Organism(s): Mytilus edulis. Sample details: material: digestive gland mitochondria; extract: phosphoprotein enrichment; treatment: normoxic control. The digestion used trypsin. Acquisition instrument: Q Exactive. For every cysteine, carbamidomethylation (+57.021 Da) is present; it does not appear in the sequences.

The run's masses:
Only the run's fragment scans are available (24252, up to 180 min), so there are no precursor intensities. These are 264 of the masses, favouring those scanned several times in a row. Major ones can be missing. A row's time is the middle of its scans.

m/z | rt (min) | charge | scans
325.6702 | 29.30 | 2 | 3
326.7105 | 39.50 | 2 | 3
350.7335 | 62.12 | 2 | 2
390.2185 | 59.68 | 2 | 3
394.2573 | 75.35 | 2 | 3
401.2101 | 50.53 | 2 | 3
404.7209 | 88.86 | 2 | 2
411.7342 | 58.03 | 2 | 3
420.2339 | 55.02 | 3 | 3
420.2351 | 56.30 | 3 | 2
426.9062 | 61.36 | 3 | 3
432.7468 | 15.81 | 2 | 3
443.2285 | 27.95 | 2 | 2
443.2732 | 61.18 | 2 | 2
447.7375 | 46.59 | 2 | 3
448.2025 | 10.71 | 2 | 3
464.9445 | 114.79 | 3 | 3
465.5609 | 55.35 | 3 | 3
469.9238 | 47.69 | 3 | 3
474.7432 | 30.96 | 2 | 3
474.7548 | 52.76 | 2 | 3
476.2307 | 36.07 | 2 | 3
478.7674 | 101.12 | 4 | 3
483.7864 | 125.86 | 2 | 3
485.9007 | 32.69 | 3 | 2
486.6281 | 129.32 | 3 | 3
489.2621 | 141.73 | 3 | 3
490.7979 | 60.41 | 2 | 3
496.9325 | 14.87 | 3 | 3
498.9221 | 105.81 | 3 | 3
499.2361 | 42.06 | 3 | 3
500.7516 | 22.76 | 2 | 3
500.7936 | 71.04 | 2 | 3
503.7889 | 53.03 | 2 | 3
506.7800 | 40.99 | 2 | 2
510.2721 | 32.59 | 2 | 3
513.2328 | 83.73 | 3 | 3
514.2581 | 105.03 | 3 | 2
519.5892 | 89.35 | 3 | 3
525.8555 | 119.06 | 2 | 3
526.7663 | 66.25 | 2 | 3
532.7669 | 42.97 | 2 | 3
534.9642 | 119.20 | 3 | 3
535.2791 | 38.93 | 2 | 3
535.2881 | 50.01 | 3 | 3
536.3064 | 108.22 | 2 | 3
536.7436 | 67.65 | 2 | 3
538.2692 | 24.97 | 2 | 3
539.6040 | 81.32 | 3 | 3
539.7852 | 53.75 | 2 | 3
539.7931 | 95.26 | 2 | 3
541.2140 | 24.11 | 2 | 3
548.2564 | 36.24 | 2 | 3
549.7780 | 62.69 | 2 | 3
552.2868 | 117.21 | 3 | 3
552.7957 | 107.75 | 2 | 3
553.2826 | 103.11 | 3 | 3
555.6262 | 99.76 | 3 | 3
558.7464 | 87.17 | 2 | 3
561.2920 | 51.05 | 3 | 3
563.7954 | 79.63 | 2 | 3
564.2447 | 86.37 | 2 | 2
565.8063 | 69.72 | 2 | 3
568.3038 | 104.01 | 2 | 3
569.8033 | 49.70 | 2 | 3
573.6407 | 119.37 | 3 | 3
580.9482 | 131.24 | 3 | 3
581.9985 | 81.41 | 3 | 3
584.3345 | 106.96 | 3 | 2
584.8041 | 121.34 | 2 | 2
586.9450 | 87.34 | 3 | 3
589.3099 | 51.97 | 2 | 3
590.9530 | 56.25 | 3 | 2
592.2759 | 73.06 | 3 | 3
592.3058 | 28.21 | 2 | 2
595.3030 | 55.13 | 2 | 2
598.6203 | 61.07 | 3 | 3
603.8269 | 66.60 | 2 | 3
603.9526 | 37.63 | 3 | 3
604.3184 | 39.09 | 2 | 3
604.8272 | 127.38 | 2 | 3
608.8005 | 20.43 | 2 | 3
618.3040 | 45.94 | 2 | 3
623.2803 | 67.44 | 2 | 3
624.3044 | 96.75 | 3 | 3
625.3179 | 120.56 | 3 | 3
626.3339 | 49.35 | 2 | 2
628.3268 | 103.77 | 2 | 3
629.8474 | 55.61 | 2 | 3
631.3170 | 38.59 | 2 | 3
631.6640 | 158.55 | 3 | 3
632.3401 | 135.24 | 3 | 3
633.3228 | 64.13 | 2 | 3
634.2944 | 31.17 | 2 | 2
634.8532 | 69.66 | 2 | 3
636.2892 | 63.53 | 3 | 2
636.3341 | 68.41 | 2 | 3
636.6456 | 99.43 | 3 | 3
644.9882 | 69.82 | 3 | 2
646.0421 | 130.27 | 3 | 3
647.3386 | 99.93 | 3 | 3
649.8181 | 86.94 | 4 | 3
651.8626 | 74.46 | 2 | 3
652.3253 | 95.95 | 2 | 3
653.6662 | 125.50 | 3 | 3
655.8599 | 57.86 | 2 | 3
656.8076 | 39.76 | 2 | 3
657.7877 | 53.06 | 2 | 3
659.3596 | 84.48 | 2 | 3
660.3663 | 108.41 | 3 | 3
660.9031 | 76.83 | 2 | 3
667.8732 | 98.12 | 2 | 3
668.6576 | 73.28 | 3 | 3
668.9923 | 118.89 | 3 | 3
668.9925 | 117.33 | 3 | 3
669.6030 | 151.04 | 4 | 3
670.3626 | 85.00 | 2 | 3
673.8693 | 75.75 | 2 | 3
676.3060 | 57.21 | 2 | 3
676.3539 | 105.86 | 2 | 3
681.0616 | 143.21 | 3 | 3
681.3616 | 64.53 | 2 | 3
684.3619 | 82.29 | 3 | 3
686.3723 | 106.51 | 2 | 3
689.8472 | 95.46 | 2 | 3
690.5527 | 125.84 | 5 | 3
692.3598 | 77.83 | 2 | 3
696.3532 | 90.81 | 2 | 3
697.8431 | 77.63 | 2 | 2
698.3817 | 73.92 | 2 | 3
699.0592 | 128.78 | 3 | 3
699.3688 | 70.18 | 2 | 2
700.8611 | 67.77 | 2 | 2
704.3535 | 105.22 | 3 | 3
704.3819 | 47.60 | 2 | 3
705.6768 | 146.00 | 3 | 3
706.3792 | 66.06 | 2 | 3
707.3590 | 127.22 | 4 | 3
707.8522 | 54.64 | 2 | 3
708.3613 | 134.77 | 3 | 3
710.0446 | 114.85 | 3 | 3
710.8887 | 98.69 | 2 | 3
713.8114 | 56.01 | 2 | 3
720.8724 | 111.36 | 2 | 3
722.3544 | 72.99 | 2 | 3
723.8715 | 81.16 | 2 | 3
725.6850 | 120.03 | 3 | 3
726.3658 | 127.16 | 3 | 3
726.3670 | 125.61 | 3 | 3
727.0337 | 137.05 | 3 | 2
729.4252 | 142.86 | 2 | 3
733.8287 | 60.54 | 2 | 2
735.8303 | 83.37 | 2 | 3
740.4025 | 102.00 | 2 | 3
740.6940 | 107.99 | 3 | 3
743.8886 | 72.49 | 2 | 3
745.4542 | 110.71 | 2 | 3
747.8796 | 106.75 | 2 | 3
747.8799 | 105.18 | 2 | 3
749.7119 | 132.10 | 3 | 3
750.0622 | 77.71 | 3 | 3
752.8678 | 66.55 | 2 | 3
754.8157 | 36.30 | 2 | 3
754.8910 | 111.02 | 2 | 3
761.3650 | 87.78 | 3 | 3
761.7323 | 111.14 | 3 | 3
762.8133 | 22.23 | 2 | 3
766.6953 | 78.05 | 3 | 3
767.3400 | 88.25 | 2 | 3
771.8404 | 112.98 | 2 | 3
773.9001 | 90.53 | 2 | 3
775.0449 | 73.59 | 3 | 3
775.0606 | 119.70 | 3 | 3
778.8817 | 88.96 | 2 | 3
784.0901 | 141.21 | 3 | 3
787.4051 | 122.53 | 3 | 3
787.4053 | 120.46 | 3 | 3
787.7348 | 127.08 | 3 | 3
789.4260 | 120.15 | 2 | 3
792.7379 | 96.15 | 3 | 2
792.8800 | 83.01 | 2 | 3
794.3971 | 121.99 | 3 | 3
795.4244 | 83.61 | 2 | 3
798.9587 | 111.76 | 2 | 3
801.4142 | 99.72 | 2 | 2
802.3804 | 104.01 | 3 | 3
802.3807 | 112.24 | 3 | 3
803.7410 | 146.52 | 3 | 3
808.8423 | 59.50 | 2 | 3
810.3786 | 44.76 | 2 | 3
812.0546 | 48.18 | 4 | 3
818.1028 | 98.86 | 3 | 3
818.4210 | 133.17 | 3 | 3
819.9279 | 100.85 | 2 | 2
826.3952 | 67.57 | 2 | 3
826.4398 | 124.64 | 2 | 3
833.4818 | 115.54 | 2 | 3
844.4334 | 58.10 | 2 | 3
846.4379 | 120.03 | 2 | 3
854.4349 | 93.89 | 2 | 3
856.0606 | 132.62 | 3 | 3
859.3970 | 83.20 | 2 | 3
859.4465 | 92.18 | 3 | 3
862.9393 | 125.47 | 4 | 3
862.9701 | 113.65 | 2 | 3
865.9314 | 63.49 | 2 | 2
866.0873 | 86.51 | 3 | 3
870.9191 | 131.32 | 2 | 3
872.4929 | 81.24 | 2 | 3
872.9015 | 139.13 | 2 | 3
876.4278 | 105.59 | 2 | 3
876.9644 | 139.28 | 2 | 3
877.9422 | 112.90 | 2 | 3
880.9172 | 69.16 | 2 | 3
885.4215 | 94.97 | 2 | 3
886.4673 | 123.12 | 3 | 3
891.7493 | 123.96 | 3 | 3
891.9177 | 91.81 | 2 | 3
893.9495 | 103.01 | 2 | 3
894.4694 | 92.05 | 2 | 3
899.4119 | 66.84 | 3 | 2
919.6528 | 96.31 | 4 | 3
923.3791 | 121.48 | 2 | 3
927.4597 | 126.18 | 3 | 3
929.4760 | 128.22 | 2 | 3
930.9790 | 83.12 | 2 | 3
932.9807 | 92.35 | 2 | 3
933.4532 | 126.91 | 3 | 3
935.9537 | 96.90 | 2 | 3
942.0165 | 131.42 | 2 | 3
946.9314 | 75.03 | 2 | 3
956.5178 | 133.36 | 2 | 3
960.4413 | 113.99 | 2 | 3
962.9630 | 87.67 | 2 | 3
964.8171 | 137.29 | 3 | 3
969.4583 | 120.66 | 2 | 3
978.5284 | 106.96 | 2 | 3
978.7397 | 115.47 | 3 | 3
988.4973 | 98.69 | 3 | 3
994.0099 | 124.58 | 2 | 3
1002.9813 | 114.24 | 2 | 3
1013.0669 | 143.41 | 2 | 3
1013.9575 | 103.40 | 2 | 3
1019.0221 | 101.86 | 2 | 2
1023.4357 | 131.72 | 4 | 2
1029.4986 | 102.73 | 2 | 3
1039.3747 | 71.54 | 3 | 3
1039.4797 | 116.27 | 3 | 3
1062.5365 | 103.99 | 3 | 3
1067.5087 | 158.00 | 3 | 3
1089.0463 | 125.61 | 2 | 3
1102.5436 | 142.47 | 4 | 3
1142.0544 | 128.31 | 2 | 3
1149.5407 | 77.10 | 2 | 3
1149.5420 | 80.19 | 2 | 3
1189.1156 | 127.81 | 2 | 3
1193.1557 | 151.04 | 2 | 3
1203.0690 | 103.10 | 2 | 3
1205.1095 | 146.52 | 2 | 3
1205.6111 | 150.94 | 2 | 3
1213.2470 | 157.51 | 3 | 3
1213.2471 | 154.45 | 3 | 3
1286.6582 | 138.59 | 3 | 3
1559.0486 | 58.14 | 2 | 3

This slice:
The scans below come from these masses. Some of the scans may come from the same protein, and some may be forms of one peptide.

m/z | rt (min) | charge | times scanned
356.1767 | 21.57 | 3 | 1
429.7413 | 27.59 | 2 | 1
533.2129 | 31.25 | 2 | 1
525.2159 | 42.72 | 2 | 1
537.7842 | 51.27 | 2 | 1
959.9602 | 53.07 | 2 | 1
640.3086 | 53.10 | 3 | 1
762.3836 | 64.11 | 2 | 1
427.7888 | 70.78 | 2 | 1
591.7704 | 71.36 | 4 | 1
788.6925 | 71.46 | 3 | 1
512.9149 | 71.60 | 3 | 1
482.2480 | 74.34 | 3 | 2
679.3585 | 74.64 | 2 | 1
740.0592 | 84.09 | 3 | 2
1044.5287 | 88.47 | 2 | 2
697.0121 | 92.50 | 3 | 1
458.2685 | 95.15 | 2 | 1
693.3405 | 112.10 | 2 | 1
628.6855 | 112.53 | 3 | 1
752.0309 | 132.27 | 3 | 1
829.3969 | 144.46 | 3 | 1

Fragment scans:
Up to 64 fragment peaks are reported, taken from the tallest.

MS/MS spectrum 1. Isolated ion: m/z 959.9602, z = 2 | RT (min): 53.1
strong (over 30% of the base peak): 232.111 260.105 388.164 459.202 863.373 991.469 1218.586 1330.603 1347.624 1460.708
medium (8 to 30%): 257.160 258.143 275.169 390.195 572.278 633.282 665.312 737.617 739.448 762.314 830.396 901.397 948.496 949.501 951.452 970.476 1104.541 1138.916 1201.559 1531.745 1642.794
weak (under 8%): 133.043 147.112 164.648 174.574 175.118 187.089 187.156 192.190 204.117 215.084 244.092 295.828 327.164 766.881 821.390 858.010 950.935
Rank 1: CVQALENIKTENEDQK
Probability correct: 0.99
Other possibilities: none in contention
From: Heat shock protein 60 (MEDL_10529, A0A8S3QF81)
Identified fragments: 147.112 -> y1, 275.169 -> y2, 390.195 -> y3, 633.282 -> y5, 762.314 -> y6, 863.373 -> y7, 991.469 -> y8, 1104.541 -> y9, 1218.586 -> y10, 1347.624 -> y11, 1460.708 -> y12, 1531.745 -> y13, 830.396 -> y14 2+, 260.105 -> b2, 388.164 -> b3, 459.202 -> b4, 572.278 -> b5, 257.160 -> y2-H2O, 258.143 -> y2-NH3, 1201.559 -> y10-NH3, 1330.603 -> y11-NH3, 665.312 -> y11-H2O 2+, 1642.794 -> y14-NH3, 821.390 -> y14-H2O 2+, 133.043 -> a1, 232.111 -> a2, 950.935 -> parent-H2O 2+, 951.452 -> parent-NH3 2+, 244.092 -> internal EN

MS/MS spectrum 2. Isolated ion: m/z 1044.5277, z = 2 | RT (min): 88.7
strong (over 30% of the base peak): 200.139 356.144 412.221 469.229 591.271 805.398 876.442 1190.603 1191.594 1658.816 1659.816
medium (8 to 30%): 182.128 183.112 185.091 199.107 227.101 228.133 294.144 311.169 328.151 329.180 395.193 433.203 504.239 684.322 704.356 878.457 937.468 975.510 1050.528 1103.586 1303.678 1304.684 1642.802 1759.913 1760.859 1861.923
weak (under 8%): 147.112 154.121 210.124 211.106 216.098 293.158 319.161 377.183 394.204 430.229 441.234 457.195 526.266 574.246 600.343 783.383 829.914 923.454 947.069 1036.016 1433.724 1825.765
Rank 1: QVTTPEEISQVATISANGDK
Probability correct: 0.99
Other possibilities: none in contention
From: Heat shock protein 60 (MEDL_10529, A0A8S3QF81)
Identified fragments: 147.112 -> y1, 319.161 -> y3, 433.203 -> y4, 504.239 -> y5, 591.271 -> y6, 704.356 -> y7, 805.398 -> y8, 876.442 -> y9, 975.510 -> y10, 1190.603 -> y12, 1303.678 -> y13, 1658.816 -> y16, 829.914 -> y16 2+, 228.133 -> b2, 329.180 -> b3, 430.229 -> b4, 574.246 -> y6-NH3, 210.124 -> b2-H2O, 211.106 -> b2-NH3, 311.169 -> b3-H2O, 412.221 -> b4-H2O, 200.139 -> a2, 1036.016 -> parent-NH3 2+, 199.107 -> internal TP, 216.098 -> internal SQ, 227.101 -> internal PE, 328.151 -> internal TPE, 356.144 -> internal PEE, 457.195 -> internal TPEE, 469.229 -> internal PEEI, 684.322 -> internal PEEISQ, 1304.684 -> y13 M+1, 1659.816 -> y16 M+1

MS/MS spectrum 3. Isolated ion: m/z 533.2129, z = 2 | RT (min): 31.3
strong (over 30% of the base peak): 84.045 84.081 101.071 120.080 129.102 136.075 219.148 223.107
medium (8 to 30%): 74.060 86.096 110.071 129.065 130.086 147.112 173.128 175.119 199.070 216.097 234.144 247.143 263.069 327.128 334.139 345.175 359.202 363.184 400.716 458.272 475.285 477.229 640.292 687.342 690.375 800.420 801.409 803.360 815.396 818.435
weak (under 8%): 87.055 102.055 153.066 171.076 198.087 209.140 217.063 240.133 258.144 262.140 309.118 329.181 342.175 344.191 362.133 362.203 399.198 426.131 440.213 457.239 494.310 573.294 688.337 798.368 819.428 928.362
Rank 1: M(+15.99)DYYNTDK
Probability correct: 0.99
Other possibilities: none in contention
From: Calcium-transporting ATPase (MEDL_15217, A0A8S3R0W7)
Identified fragments: 147.112 -> y1, 262.140 -> y2, 363.184 -> y3, 477.229 -> y4, 640.292 -> y5, 803.360 -> y6, 263.069 -> b2, 426.131 -> b3, 129.102 -> y1-H2O, 130.086 -> y1-NH3, 345.175 -> y3-H2O, 199.070 -> b2-CH4SO, 362.133 -> b3-CH4SO, 74.060 -> Imm-T, 84.081 -> Imm-K-NH3, 87.055 -> Imm-N, 136.075 -> Imm-Y

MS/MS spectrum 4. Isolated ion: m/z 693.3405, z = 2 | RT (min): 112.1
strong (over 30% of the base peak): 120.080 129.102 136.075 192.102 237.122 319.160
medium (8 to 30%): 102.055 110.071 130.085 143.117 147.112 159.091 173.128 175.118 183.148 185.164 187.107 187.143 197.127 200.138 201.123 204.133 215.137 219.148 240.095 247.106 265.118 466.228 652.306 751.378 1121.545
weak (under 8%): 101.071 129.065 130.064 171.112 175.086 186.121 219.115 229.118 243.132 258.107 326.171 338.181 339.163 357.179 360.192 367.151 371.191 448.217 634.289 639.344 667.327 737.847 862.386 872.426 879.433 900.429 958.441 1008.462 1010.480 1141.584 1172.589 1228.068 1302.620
Rank 1: YTIEQVWFN(+0.98)GK
Probability correct: 0.99
Other possibilities: none in contention
From: Amine oxidase (MEDL_41478, A0A8S3TAR4)
Identified fragments: 147.112 -> y1, 204.133 -> y2, 319.160 -> y3, 466.228 -> y4, 652.306 -> y5, 751.378 -> y6, 879.433 -> y7, 265.118 -> b2, 129.102 -> y1-H2O, 130.085 -> y1-NH3, 186.121 -> y2-H2O, 187.107 -> y2-NH3, 448.217 -> y4-H2O, 247.106 -> b2-H2O, 360.192 -> b3-H2O, 237.122 -> a2, 187.143 -> internal TI-CO, 197.127 -> internal TI-H2O, 215.137 -> internal TI, 240.095 -> internal EQ-H2O, 243.132 -> internal IE, 258.107 -> internal EQ, 371.191 -> internal IEQ, 101.071 -> Imm-Q, 102.055 -> Imm-E, 120.080 -> Imm-F, 136.075 -> Imm-Y, 159.091 -> Imm-W

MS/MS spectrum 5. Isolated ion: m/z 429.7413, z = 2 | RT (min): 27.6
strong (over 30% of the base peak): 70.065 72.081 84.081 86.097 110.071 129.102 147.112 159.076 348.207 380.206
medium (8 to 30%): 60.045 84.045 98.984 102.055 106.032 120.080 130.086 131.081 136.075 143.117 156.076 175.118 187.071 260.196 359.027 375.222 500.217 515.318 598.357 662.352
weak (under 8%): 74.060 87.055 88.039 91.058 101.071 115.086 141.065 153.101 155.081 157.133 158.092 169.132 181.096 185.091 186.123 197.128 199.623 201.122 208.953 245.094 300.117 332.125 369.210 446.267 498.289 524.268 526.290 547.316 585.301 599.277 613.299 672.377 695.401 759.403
Rank 1: VPM(+15.99)SPAIK
Probability correct: 0.95
Other possibilities: none in contention
From: Calcium-transporting ATPase (MEDL_15217, A0A8S3R0W7)
Identified fragments: 147.112 -> y1, 260.196 -> y2, 515.318 -> y5, 662.352 -> y6, 759.403 -> y7, 380.206 -> y7 2+, 197.128 -> b2, 599.277 -> b6, 129.102 -> y1-H2O, 130.086 -> y1-NH3, 498.289 -> y5-NH3, 598.357 -> y6-CH4SO, 695.401 -> y7-CH4SO, 348.207 -> y7-CH4SO 2+, 169.132 -> a2, 185.091 -> internal SP, 245.094 -> internal PM(+15.99), 332.125 -> internal PM(+15.99)S, 369.210 -> internal SPAI, 500.217 -> internal PM(+15.99)SPA, 613.299 -> internal PM(+15.99)SPAI, 60.045 -> Imm-S, 70.065 -> Imm-P, 72.081 -> Imm-V, 84.081 -> Imm-K-NH3, 86.097 -> Imm-L/I

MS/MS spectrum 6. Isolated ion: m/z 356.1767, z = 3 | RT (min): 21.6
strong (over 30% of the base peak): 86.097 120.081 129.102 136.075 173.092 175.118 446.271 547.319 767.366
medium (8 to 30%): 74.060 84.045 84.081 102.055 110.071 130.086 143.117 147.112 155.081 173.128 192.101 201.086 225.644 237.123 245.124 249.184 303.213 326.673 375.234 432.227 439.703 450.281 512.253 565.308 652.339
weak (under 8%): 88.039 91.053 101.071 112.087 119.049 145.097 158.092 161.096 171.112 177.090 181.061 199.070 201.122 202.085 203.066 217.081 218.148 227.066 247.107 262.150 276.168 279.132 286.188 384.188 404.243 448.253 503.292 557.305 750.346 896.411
Rank 1: VAEDSDFKR
Probability correct: 0.99
Other possibilities: none in contention
From: START domain-containing protein 10 (MEDL_27937, A0A8S3S0A9)
Identified fragments: 175.118 -> y1, 303.213 -> y2, 450.281 -> y3, 225.644 -> y3 2+, 565.308 -> y4, 652.339 -> y5, 326.673 -> y5 2+, 767.366 -> y6, 384.188 -> y6 2+, 896.411 -> y7, 171.112 -> b2, 158.092 -> y1-NH3, 286.188 -> y2-NH3, 750.346 -> y6-NH3, 439.703 -> y7-H2O 2+, 143.117 -> a2, 84.045 -> Imm-E-H2O, 84.081 -> Imm-K-NH3, 88.039 -> Imm-D, 102.055 -> Imm-E, 112.087 -> Imm-R-NH3, 120.081 -> Imm-F

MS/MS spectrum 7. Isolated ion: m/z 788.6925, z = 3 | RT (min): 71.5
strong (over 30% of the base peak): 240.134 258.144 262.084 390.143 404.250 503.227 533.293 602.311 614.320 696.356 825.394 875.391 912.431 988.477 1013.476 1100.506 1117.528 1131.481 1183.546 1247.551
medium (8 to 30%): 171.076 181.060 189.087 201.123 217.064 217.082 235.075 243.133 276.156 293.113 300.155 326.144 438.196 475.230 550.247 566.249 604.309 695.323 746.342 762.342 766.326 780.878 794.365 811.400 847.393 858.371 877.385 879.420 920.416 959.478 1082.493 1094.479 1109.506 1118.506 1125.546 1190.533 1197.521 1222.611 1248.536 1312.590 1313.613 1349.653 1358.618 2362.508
Rank 1: M(+15.99)NQIKDEIEM(+15.99)STSEYEKEK
Probability correct: 0.99
Other possibilities: none in contention
From: Heat shock protein 60 (MEDL_10529, A0A8S3QF81)
Identified fragments: 276.156 -> y2, 404.250 -> y3, 533.293 -> y4, 696.356 -> y5, 825.394 -> y6, 912.431 -> y7, 1013.476 -> y8, 1100.506 -> y9, 1247.551 -> y10, 262.084 -> b2, 390.143 -> b3, 503.227 -> b4, 746.342 -> b6, 875.391 -> b7, 438.196 -> b7 2+, 988.477 -> b8, 1117.528 -> b9, 258.144 -> y2-H2O, 1082.493 -> y9-H2O, 1183.546 -> y10-CH4SO, 1312.590 -> y11-CH4SO, 326.144 -> b3-CH4SO, 858.371 -> b7-NH3, 475.230 -> a4, 847.393 -> a7, 171.076 -> internal ST-H2O, 189.087 -> internal ST, 217.064 -> internal M(+15.99)S-H2O, 217.082 -> internal SE, 235.075 -> internal M(+15.99)S, 243.133 -> internal EI, 293.113 -> internal EY, 550.247 -> internal EYEK

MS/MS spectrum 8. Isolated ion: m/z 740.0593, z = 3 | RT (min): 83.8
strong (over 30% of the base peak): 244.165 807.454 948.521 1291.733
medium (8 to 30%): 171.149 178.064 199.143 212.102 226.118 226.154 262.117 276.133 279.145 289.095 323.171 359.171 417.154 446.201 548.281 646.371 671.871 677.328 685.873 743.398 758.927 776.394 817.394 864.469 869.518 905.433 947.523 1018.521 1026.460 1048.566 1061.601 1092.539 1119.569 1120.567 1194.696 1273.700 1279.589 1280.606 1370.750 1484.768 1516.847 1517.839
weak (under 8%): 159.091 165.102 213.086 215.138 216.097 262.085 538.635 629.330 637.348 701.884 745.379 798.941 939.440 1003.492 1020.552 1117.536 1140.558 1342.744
Rank 1: GGFQTNPPQPPLDRDQLLPK
Probability correct: 0.90
Other possibilities: none in contention
From: Peroxisomal membrane protein PEX16 (MEDL_2328, A0A8S3PVE6)
Identified fragments: 244.165 -> y2, 869.518 -> y7, 1291.733 -> y11, 646.371 -> y11 2+, 1516.847 -> y13, 758.927 -> y13 2+, 807.454 -> y14 2+, 864.469 -> y15 2+, 262.117 -> b3, 226.154 -> y2-H2O, 701.884 -> y12-NH3 2+, 798.941 -> y14-NH3 2+, 323.171 -> internal PPQ, 1517.839 -> y13 M+1

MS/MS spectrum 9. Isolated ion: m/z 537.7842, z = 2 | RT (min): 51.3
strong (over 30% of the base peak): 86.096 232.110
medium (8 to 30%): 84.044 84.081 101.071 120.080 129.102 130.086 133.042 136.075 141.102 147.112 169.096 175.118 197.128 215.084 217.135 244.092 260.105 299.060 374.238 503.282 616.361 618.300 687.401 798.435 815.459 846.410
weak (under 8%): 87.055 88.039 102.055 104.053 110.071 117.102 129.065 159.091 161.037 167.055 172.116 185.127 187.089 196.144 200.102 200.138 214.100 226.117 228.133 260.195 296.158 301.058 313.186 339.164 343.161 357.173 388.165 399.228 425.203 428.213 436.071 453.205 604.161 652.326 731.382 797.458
Against scan 1, the neutral mass is about 844.35 Da lighter. Shared peaks include scan 1's b2, b3 and y1. Moved by the same mass: that scan's y9 to 260.195 (y2 here), y10 to 374.238 (y3 here), y11 to 503.282 (y4 here), y12 to 616.361 (y5 here), y13 to 687.401 (y6 here).
Rank 1: CVQALENIK
Probability correct: 0.99
Other possibilities: none in contention
From: Heat shock protein 60 (MEDL_10529, A0A8S3QF81)
Identified fragments: 147.112 -> y1, 260.195 -> y2, 374.238 -> y3, 503.282 -> y4, 616.361 -> y5, 687.401 -> y6, 815.459 -> y7, 260.105 -> b2, 388.165 -> b3, 129.102 -> y1-H2O, 130.086 -> y1-NH3, 798.435 -> y7-NH3, 399.228 -> y7-H2O 2+, 133.042 -> a1, 232.110 -> a2, 185.127 -> internal AL, 200.102 -> internal QA, 200.138 -> internal VQ-CO, 228.133 -> internal VQ, 244.092 -> internal EN, 313.186 -> internal QAL, 339.164 -> internal LEN-H2O, 357.173 -> internal LEN, 428.213 -> internal ALEN, 84.044 -> Imm-E-H2O, 84.081 -> Imm-K-NH3, 86.096 -> Imm-L/I, 87.055 -> Imm-N, 101.071 -> Imm-Q, 102.055 -> Imm-E

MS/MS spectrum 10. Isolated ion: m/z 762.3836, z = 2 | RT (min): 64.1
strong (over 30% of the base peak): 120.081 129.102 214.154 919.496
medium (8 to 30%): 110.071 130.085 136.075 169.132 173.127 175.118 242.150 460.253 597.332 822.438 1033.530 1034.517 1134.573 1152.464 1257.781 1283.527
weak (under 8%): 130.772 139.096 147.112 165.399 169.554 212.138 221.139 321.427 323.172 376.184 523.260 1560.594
Against scan 8, the neutral mass is about 694.40 Da lighter. Moved by the same mass, divided by the ion's charge: that scan's y7 to 175.118 (y1 here), y11 to 597.332 (y5 here), y13 to 822.438 (y7 here), y14 2+ to 460.253 (y8 2+ here).
Rank 1: GGFQTNPPQPPLDR
Probability correct: 0.90
Other possibilities: none in contention
From: Peroxisomal membrane protein PEX16 (MEDL_2328, A0A8S3PVE6)
Identified fragments: 175.118 -> y1, 597.332 -> y5, 822.438 -> y7, 919.496 -> y8, 460.253 -> y8 2+, 1033.530 -> y9, 1134.573 -> y10, 323.172 -> internal PPQ, 120.081 -> Imm-F

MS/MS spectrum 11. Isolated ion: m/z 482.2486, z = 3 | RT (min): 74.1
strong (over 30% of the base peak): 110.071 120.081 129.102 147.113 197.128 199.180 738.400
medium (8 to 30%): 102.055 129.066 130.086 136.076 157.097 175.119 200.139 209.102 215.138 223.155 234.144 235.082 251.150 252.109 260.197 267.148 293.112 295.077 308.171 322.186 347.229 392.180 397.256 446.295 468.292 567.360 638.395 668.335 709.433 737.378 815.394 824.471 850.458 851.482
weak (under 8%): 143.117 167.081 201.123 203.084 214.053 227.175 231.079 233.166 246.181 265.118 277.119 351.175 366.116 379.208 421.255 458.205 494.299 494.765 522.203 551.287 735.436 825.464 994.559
Rank 1: GVM(+15.99)M(+15.99)AVDAAVAHLK
Probability correct: 0.99
Other possibilities: none in contention
From: Heat shock protein 60 (MEDL_10529, A0A8S3QF81)
Identified fragments: 147.113 -> y1, 260.197 -> y2, 397.256 -> y3, 468.292 -> y4, 567.360 -> y5, 638.395 -> y6, 709.433 -> y7, 994.559 -> y10, 157.097 -> b2, 522.203 -> b5, 130.086 -> y1-NH3, 458.205 -> b5-CH4SO, 129.102 -> a2, 308.171 -> internal VAH, 322.186 -> internal AHL, 366.116 -> internal M(+15.99)M(+15.99)A, 379.208 -> internal AVAH, 421.255 -> internal VAHL, 110.071 -> Imm-H

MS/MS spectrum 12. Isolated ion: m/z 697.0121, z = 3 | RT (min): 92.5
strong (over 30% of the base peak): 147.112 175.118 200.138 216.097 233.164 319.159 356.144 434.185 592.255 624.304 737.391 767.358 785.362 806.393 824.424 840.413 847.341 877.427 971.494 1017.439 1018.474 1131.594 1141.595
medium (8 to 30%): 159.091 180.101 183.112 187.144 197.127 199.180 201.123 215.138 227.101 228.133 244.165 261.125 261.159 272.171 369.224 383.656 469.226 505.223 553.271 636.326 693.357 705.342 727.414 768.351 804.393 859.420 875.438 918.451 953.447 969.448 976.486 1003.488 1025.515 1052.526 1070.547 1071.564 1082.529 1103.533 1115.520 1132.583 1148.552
Against scan 2, the neutral mass is about 0.97 Da heavier. Shared peaks include scan 2's b2, y1 and y3. Moved by the same mass: scan 2's y4 to 434.185, y5 to 505.223, y6 to 592.255, y7 to 705.342, y9 to 877.427.
Rank 1: QVTTPEEISQVATISAN(+0.98)GDK
Probability correct: 0.99
Other possibilities: none in contention
From: Heat shock protein 60 (MEDL_10529, A0A8S3QF81)
Identified fragments: 147.112 -> y1, 319.159 -> y3, 434.185 -> y4, 505.223 -> y5, 592.255 -> y6, 705.342 -> y7, 806.393 -> y8, 877.427 -> y9, 976.486 -> y10, 228.133 -> b2, 785.362 -> b7, 859.420 -> y9-H2O, 767.358 -> b7-H2O, 200.138 -> a2, 356.144 -> internal PEE, 469.226 -> internal PEEI

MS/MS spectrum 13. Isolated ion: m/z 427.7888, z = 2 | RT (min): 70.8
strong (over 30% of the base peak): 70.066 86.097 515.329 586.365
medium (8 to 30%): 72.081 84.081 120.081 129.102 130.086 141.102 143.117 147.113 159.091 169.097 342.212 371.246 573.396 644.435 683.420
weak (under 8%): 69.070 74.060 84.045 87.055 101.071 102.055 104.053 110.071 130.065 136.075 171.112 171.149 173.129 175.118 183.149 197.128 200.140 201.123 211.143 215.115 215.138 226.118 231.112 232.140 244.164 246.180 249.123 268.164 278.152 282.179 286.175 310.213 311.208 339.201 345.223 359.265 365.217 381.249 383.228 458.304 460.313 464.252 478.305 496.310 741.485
Rank 1: LPALTIVK
Probability correct: 0.99
Other possibilities: none in contention
From: Heat shock protein 60 (MEDL_10529, A0A8S3QF81)
Identified fragments: 147.113 -> y1, 246.180 -> y2, 359.265 -> y3, 460.313 -> y4, 573.396 -> y5, 644.435 -> y6, 741.485 -> y7, 371.246 -> y7 2+, 211.143 -> b2, 282.179 -> b3, 496.310 -> b5, 129.102 -> y1-H2O, 130.086 -> y1-NH3, 478.305 -> b5-H2O, 183.149 -> a2, 141.102 -> internal PA-CO, 169.097 -> internal PA, 197.128 -> internal LT-H2O, 215.138 -> internal LT, 268.164 -> internal ALT-H2O, 286.175 -> internal ALT, 383.228 -> internal PALT, 70.066 -> Imm-P, 72.081 -> Imm-V, 74.060 -> Imm-T, 84.081 -> Imm-K-NH3, 86.097 -> Imm-L/I

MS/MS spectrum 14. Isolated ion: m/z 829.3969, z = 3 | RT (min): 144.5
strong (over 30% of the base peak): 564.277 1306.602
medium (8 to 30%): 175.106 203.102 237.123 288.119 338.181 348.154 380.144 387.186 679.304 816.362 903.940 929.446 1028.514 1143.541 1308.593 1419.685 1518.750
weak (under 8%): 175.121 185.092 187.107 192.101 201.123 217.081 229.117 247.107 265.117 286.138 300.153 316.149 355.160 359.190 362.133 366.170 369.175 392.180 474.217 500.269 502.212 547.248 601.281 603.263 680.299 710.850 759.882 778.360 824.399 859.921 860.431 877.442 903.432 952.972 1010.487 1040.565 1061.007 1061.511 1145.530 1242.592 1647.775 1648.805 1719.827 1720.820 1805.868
Rank 1: TTYTDVSAEVLYDVLHDPEYR
Probability correct: 0.99
Other possibilities: none in contention
From: START domain-containing protein 10 (MEDL_27937, A0A8S3S0A9)
Identified fragments: 175.121 -> y1, 338.181 -> y2, 564.277 -> y4, 679.304 -> y5, 816.362 -> y6, 929.446 -> y7, 1028.514 -> y8, 1143.541 -> y9, 1306.602 -> y10, 1419.685 -> y11, 1518.750 -> y12, 759.882 -> y12 2+, 824.399 -> y13 2+, 859.921 -> y14 2+, 1805.868 -> y15, 903.432 -> y15 2+, 952.972 -> y16 2+, 1061.007 -> y18 2+, 203.102 -> b2, 1010.487 -> b18 2+, 547.248 -> y4-NH3, 185.092 -> b2-H2O, 348.154 -> b3-H2O, 175.106 -> a2, 187.107 -> internal VS, 201.123 -> internal EV-CO, 217.081 -> internal TD, 229.117 -> internal EV, 237.123 -> internal TY-CO, 247.107 -> internal TY-H2O, 265.117 -> internal TY, 288.119 -> internal SAE, 300.153 -> internal AEV, 316.149 -> internal TDV, 362.133 -> internal YTD-H2O, 380.144 -> internal YTD, 387.186 -> internal VSAE, 392.180 -> internal LYD, 903.940 -> y15 2+ M+1, 1061.511 -> y18 2+ M+1

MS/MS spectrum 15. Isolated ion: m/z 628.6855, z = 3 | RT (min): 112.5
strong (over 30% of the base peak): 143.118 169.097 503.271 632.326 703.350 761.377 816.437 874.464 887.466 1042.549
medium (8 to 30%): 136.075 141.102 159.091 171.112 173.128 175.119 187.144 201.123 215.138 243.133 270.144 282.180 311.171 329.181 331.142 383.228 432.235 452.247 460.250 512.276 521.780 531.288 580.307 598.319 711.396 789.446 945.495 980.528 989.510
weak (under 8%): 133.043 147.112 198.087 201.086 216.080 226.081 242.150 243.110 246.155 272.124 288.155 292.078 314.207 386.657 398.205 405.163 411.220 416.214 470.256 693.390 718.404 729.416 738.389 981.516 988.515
Rank 1: ISSIQSIIPALETANQAK
Probability correct: 0.99
Other possibilities: none in contention
From: Heat shock protein 60 (MEDL_10529, A0A8S3QF81)
Identified fragments: 147.112 -> y1, 460.250 -> y4, 531.288 -> y5, 761.377 -> y7, 874.464 -> y8, 945.495 -> y9, 1042.549 -> y10, 521.780 -> y10 2+, 201.123 -> b2, 288.155 -> b3, 729.416 -> b7, 329.181 -> y3-NH3, 270.144 -> b3-H2O, 383.228 -> b4-H2O, 512.276 -> b5-NH3, 598.319 -> b6-H2O, 711.396 -> b7-H2O, 173.128 -> a2, 282.180 -> internal IPA, 314.207 -> internal SII, 411.220 -> internal PALE, 416.214 -> internal SSIQ

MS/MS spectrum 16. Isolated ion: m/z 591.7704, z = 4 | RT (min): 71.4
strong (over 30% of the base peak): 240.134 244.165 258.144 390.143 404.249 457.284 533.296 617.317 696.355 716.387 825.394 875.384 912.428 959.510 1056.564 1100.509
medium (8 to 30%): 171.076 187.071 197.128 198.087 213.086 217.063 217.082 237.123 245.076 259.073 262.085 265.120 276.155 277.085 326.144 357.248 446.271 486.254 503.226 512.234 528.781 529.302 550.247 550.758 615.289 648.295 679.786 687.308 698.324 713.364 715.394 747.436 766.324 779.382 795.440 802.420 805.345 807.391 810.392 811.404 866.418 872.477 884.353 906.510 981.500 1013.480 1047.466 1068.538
Same neutral mass as scan 7, at another charge and at about the same time. Shared peaks include that scan's y2, y3, y4, y5, y6, y7, y8 and y9.
Rank 1: M(+15.99)NQIKDEIEM(+15.99)STSEYEKEK
Probability correct: 0.99
Other possibilities: none in contention
From: Heat shock protein 60 (MEDL_10529, A0A8S3QF81)
Identified fragments: 276.155 -> y2, 404.249 -> y3, 533.296 -> y4, 696.355 -> y5, 825.394 -> y6, 912.428 -> y7, 1013.480 -> y8, 1100.509 -> y9, 550.758 -> y9 2+, 262.085 -> b2, 390.143 -> b3, 503.226 -> b4, 875.384 -> b7, 258.144 -> y2-H2O, 807.391 -> y6-H2O, 679.786 -> y11-H2O 2+, 198.087 -> b2-CH4SO, 326.144 -> b3-CH4SO, 486.254 -> internal IKDE, 550.247 -> internal EYEK

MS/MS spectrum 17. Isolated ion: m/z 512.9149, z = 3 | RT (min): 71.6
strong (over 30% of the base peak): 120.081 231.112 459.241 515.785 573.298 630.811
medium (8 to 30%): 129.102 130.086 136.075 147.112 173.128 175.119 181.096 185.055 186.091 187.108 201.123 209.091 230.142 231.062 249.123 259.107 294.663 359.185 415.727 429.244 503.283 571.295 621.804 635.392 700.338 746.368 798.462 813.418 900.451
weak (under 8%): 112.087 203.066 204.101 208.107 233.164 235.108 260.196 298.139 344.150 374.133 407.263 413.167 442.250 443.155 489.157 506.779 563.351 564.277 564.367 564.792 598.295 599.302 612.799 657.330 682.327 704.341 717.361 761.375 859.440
Rank 1: EFDDLSIEEQRR
Probability correct: 0.99
Other possibilities: none in contention
From: Calcium-transporting ATPase (MEDL_15217, A0A8S3R0W7)
Identified fragments: 175.119 -> y1, 230.142 -> y3 2+, 294.663 -> y4 2+, 717.361 -> y5, 359.185 -> y5 2+, 415.727 -> y6 2+, 459.241 -> y7 2+, 515.785 -> y8 2+, 573.298 -> y9 2+, 630.811 -> y10 2+, 704.341 -> y11 2+, 442.250 -> y3-NH3, 571.295 -> y4-NH3, 700.338 -> y5-NH3, 813.418 -> y6-NH3, 900.451 -> y7-NH3, 506.779 -> y8-H2O 2+, 621.804 -> y10-H2O 2+, 259.107 -> b2-H2O, 374.133 -> b3-H2O, 489.157 -> b4-H2O, 249.123 -> a2, 173.128 -> internal LS-CO, 201.123 -> internal LS, 203.066 -> internal DD-CO, 231.062 -> internal DD, 112.087 -> Imm-R-NH3, 120.081 -> Imm-F

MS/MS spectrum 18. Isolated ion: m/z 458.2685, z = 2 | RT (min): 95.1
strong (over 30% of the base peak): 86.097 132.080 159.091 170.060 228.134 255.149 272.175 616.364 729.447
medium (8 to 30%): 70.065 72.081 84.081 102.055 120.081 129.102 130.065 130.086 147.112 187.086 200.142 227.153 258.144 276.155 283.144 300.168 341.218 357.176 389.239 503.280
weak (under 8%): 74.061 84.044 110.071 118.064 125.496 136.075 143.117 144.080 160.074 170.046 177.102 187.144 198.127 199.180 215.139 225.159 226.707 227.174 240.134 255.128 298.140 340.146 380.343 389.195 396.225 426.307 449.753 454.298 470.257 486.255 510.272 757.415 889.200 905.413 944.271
Rank 1: WLINLEK
Probability correct: 0.99
Other possibilities: none in contention
From: EIF4E (MEDL_13119, A0A8S3QVG6)
Identified fragments: 147.112 -> y1, 276.155 -> y2, 389.239 -> y3, 503.280 -> y4, 616.364 -> y5, 729.447 -> y6, 300.168 -> b2, 129.102 -> y1-H2O, 130.086 -> y1-NH3, 258.144 -> y2-H2O, 486.255 -> y4-NH3, 510.272 -> b4-NH3, 272.175 -> a2, 449.753 -> parent-NH3 2+, 199.180 -> internal LI-CO, 227.174 -> internal LI, 228.134 -> internal IN, 341.218 -> internal LIN, 357.176 -> internal NLE, 454.298 -> internal LINL, 470.257 -> internal INLE, 84.044 -> Imm-E-H2O, 84.081 -> Imm-K-NH3, 86.097 -> Imm-L/I, 102.055 -> Imm-E, 159.091 -> Imm-W

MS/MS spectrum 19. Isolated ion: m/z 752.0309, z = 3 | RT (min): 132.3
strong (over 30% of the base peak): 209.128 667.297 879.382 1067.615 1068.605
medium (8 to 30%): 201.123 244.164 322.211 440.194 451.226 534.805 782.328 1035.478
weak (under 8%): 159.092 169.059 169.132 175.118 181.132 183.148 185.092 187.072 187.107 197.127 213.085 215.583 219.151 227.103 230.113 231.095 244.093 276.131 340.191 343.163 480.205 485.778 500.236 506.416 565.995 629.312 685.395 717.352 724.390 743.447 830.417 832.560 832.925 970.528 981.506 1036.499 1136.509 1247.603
Rank 1: EGVTELFLTQTGVPDSEFER
Probability correct: 0.90
Other possibilities: none in contention
From: Activator of 90 kDa heat shock protein ATPase homolog 1 (MEDL_53722, A0A8S3UJX5)
Identified fragments: 175.118 -> y1, 451.226 -> y3, 667.297 -> y5, 782.328 -> y6, 879.382 -> y7, 440.194 -> y7 2+, 1035.478 -> y9, 1136.509 -> y10, 187.072 -> b2, 629.312 -> b6, 169.059 -> b2-H2O

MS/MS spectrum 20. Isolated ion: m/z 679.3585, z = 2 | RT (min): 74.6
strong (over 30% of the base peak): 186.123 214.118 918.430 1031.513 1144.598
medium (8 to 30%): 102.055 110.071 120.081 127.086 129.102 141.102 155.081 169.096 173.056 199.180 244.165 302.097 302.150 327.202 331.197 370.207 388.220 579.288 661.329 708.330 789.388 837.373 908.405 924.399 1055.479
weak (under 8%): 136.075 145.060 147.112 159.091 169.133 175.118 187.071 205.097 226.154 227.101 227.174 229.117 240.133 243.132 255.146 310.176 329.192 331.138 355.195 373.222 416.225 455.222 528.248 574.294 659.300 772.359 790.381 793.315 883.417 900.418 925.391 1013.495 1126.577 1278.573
Rank 1: NVIIEQSWGSPK
Probability correct: 0.99
Other possibilities: none in contention
From: Heat shock protein 60 (MEDL_10529, A0A8S3QF81)
Identified fragments: 147.112 -> y1, 244.165 -> y2, 331.197 -> y3, 388.220 -> y4, 574.294 -> y5, 661.329 -> y6, 789.388 -> y7, 918.430 -> y8, 1031.513 -> y9, 1144.598 -> y10, 214.118 -> b2, 327.202 -> b3, 129.102 -> y1-H2O, 226.154 -> y2-H2O, 370.207 -> y4-H2O, 772.359 -> y7-NH3, 900.418 -> y8-H2O, 1013.495 -> y9-H2O, 1126.577 -> y10-H2O, 310.176 -> b3-NH3, 186.123 -> a2, 145.060 -> internal GS, 199.180 -> internal II-CO, 227.174 -> internal II, 243.132 -> internal IE, 331.138 -> internal SWG, 102.055 -> Imm-E, 159.091 -> Imm-W

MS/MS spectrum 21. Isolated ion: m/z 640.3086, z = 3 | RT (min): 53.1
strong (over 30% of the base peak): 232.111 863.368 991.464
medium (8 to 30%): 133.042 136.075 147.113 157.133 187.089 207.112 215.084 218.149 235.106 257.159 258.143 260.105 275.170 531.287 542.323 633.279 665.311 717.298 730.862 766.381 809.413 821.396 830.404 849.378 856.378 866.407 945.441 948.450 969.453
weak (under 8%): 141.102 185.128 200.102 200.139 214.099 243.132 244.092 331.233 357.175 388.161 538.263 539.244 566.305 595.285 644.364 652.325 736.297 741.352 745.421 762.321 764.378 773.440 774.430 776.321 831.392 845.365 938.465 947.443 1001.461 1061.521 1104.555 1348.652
The same neutral mass as scan 1, in a different charge state and at about the same time. Recurring here: that scan's y1, y2, y5, y6, y7, y8, y9 and y14 2+.
Rank 1: CVQALENIKTENEDQK
Probability correct: 0.99
Other possibilities: none in contention
From: Heat shock protein 60 (MEDL_10529, A0A8S3QF81)
Identified fragments: 147.113 -> y1, 275.170 -> y2, 633.279 -> y5, 762.321 -> y6, 863.368 -> y7, 991.464 -> y8, 1104.555 -> y9, 730.862 -> y12 2+, 766.381 -> y13 2+, 830.404 -> y14 2+, 260.105 -> b2, 388.161 -> b3, 257.159 -> y2-H2O, 258.143 -> y2-NH3, 187.089 -> y3-NH3 2+, 845.365 -> y7-H2O, 665.311 -> y11-H2O 2+, 821.396 -> y14-H2O 2+, 133.042 -> a1, 232.111 -> a2, 157.133 -> internal AL-CO, 185.128 -> internal AL, 200.102 -> internal QA, 243.132 -> internal LE, 244.092 -> internal EN, 357.175 -> internal LEN

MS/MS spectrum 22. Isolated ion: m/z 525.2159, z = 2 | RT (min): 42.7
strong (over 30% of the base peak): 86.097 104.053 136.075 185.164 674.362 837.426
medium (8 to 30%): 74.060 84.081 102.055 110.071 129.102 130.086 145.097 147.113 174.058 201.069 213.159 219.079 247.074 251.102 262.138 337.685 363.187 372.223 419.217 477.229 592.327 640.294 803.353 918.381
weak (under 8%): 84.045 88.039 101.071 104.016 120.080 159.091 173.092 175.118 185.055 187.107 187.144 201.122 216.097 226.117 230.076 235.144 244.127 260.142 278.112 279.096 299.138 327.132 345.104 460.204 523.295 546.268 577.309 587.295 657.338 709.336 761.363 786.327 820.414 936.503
Relative to scan 3, the neutral mass is about 15.99 Da lighter. Recurring here: scan 3's y1, y2, y3, y4, y5 and y6. Shifted by that mass: that scan's b2 to 247.074.
Rank 1: MDYYNTDK
Probability correct: 0.99
Other possibilities: none in contention
From: Calcium-transporting ATPase (MEDL_15217, A0A8S3R0W7)
Identified fragments: 147.113 -> y1, 262.138 -> y2, 363.187 -> y3, 477.229 -> y4, 640.294 -> y5, 803.353 -> y6, 918.381 -> y7, 247.074 -> b2, 129.102 -> y1-H2O, 130.086 -> y1-NH3, 244.127 -> y2-H2O, 460.204 -> y4-NH3, 786.327 -> y6-NH3, 219.079 -> a2, 74.060 -> Imm-T, 84.081 -> Imm-K-NH3, 88.039 -> Imm-D, 104.053 -> Imm-M, 136.075 -> Imm-Y

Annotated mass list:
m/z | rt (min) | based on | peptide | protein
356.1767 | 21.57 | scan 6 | VAEDSDFKR | START domain-containing protein 10 (A0A8S3S0A9)
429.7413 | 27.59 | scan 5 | VPM(+15.99)SPAIK | Calcium-transporting ATPase (A0A8S3R0W7)
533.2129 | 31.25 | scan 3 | M(+15.99)DYYNTDK | Calcium-transporting ATPase (A0A8S3R0W7)
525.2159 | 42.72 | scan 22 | MDYYNTDK | Calcium-transporting ATPase (A0A8S3R0W7)
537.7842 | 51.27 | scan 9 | CVQALENIK | Heat shock protein 60 (A0A8S3QF81)
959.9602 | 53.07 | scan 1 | CVQALENIKTENEDQK | Heat shock protein 60 (A0A8S3QF81)
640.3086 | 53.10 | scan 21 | CVQALENIKTENEDQK | Heat shock protein 60 (A0A8S3QF81)
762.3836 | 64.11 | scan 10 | GGFQTNPPQPPLDR | Peroxisomal membrane protein PEX16 (A0A8S3PVE6)
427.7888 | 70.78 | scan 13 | LPALTIVK | Heat shock protein 60 (A0A8S3QF81)
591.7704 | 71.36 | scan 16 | M(+15.99)NQIKDEIEM(+15.99)STSEYEKEK | Heat shock protein 60 (A0A8S3QF81)
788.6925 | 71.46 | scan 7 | M(+15.99)NQIKDEIEM(+15.99)STSEYEKEK | Heat shock protein 60 (A0A8S3QF81)
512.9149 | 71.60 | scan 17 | EFDDLSIEEQRR | Calcium-transporting ATPase (A0A8S3R0W7)
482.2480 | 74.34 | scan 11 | GVM(+15.99)M(+15.99)AVDAAVAHLK | Heat shock protein 60 (A0A8S3QF81)
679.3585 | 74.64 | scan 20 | NVIIEQSWGSPK | Heat shock protein 60 (A0A8S3QF81)
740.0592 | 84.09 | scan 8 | GGFQTNPPQPPLDRDQLLPK | Peroxisomal membrane protein PEX16 (A0A8S3PVE6)
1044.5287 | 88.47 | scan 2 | QVTTPEEISQVATISANGDK | Heat shock protein 60 (A0A8S3QF81)
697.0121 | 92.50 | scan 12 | QVTTPEEISQVATISAN(+0.98)GDK | Heat shock protein 60 (A0A8S3QF81)
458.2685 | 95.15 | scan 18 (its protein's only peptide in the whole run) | WLINLEK | EIF4E (A0A8S3QVG6) (rests on one peptide)
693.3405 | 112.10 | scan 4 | YTIEQVWFN(+0.98)GK | Amine oxidase (A0A8S3TAR4)
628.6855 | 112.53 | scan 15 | ISSIQSIIPALETANQAK | Heat shock protein 60 (A0A8S3QF81)
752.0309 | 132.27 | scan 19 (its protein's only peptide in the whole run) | EGVTELFLTQTGVPDSEFER | Activator of 90 kDa heat shock protein ATPase homolog 1 (A0A8S3UJX5) (rests on one peptide)
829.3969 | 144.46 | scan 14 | TTYTDVSAEVLYDVLHDPEYR | START domain-containing protein 10 (A0A8S3S0A9)

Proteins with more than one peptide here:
- Scans 1, 2, 7, 9, 11, 12, 13, 15, 16, 20 and 21: 8 peptides of Heat shock protein 60 (MEDL_10529, A0A8S3QF81). These scans cover residues 84-95, 166-179, 184-203, 274-291, 394-412, 470-485 and 497-504 of its 602 residues.
- Scans 3, 5, 17 and 22: 3 peptides of Calcium-transporting ATPase (MEDL_15217, A0A8S3R0W7). These scans cover residues 360-367, 443-450 and 565-576 of its 907 residues.
- Scans 6 and 14: 2 peptides of START domain-containing protein 10 (MEDL_27937, A0A8S3S0A9). These scans cover residues 8-16 and 55-75 of its 268 residues.
- Scans 8 and 10: 2 peptides of Peroxisomal membrane protein PEX16 (MEDL_2328, A0A8S3PVE6). These scans cover residues 138-157 of its 354 residues.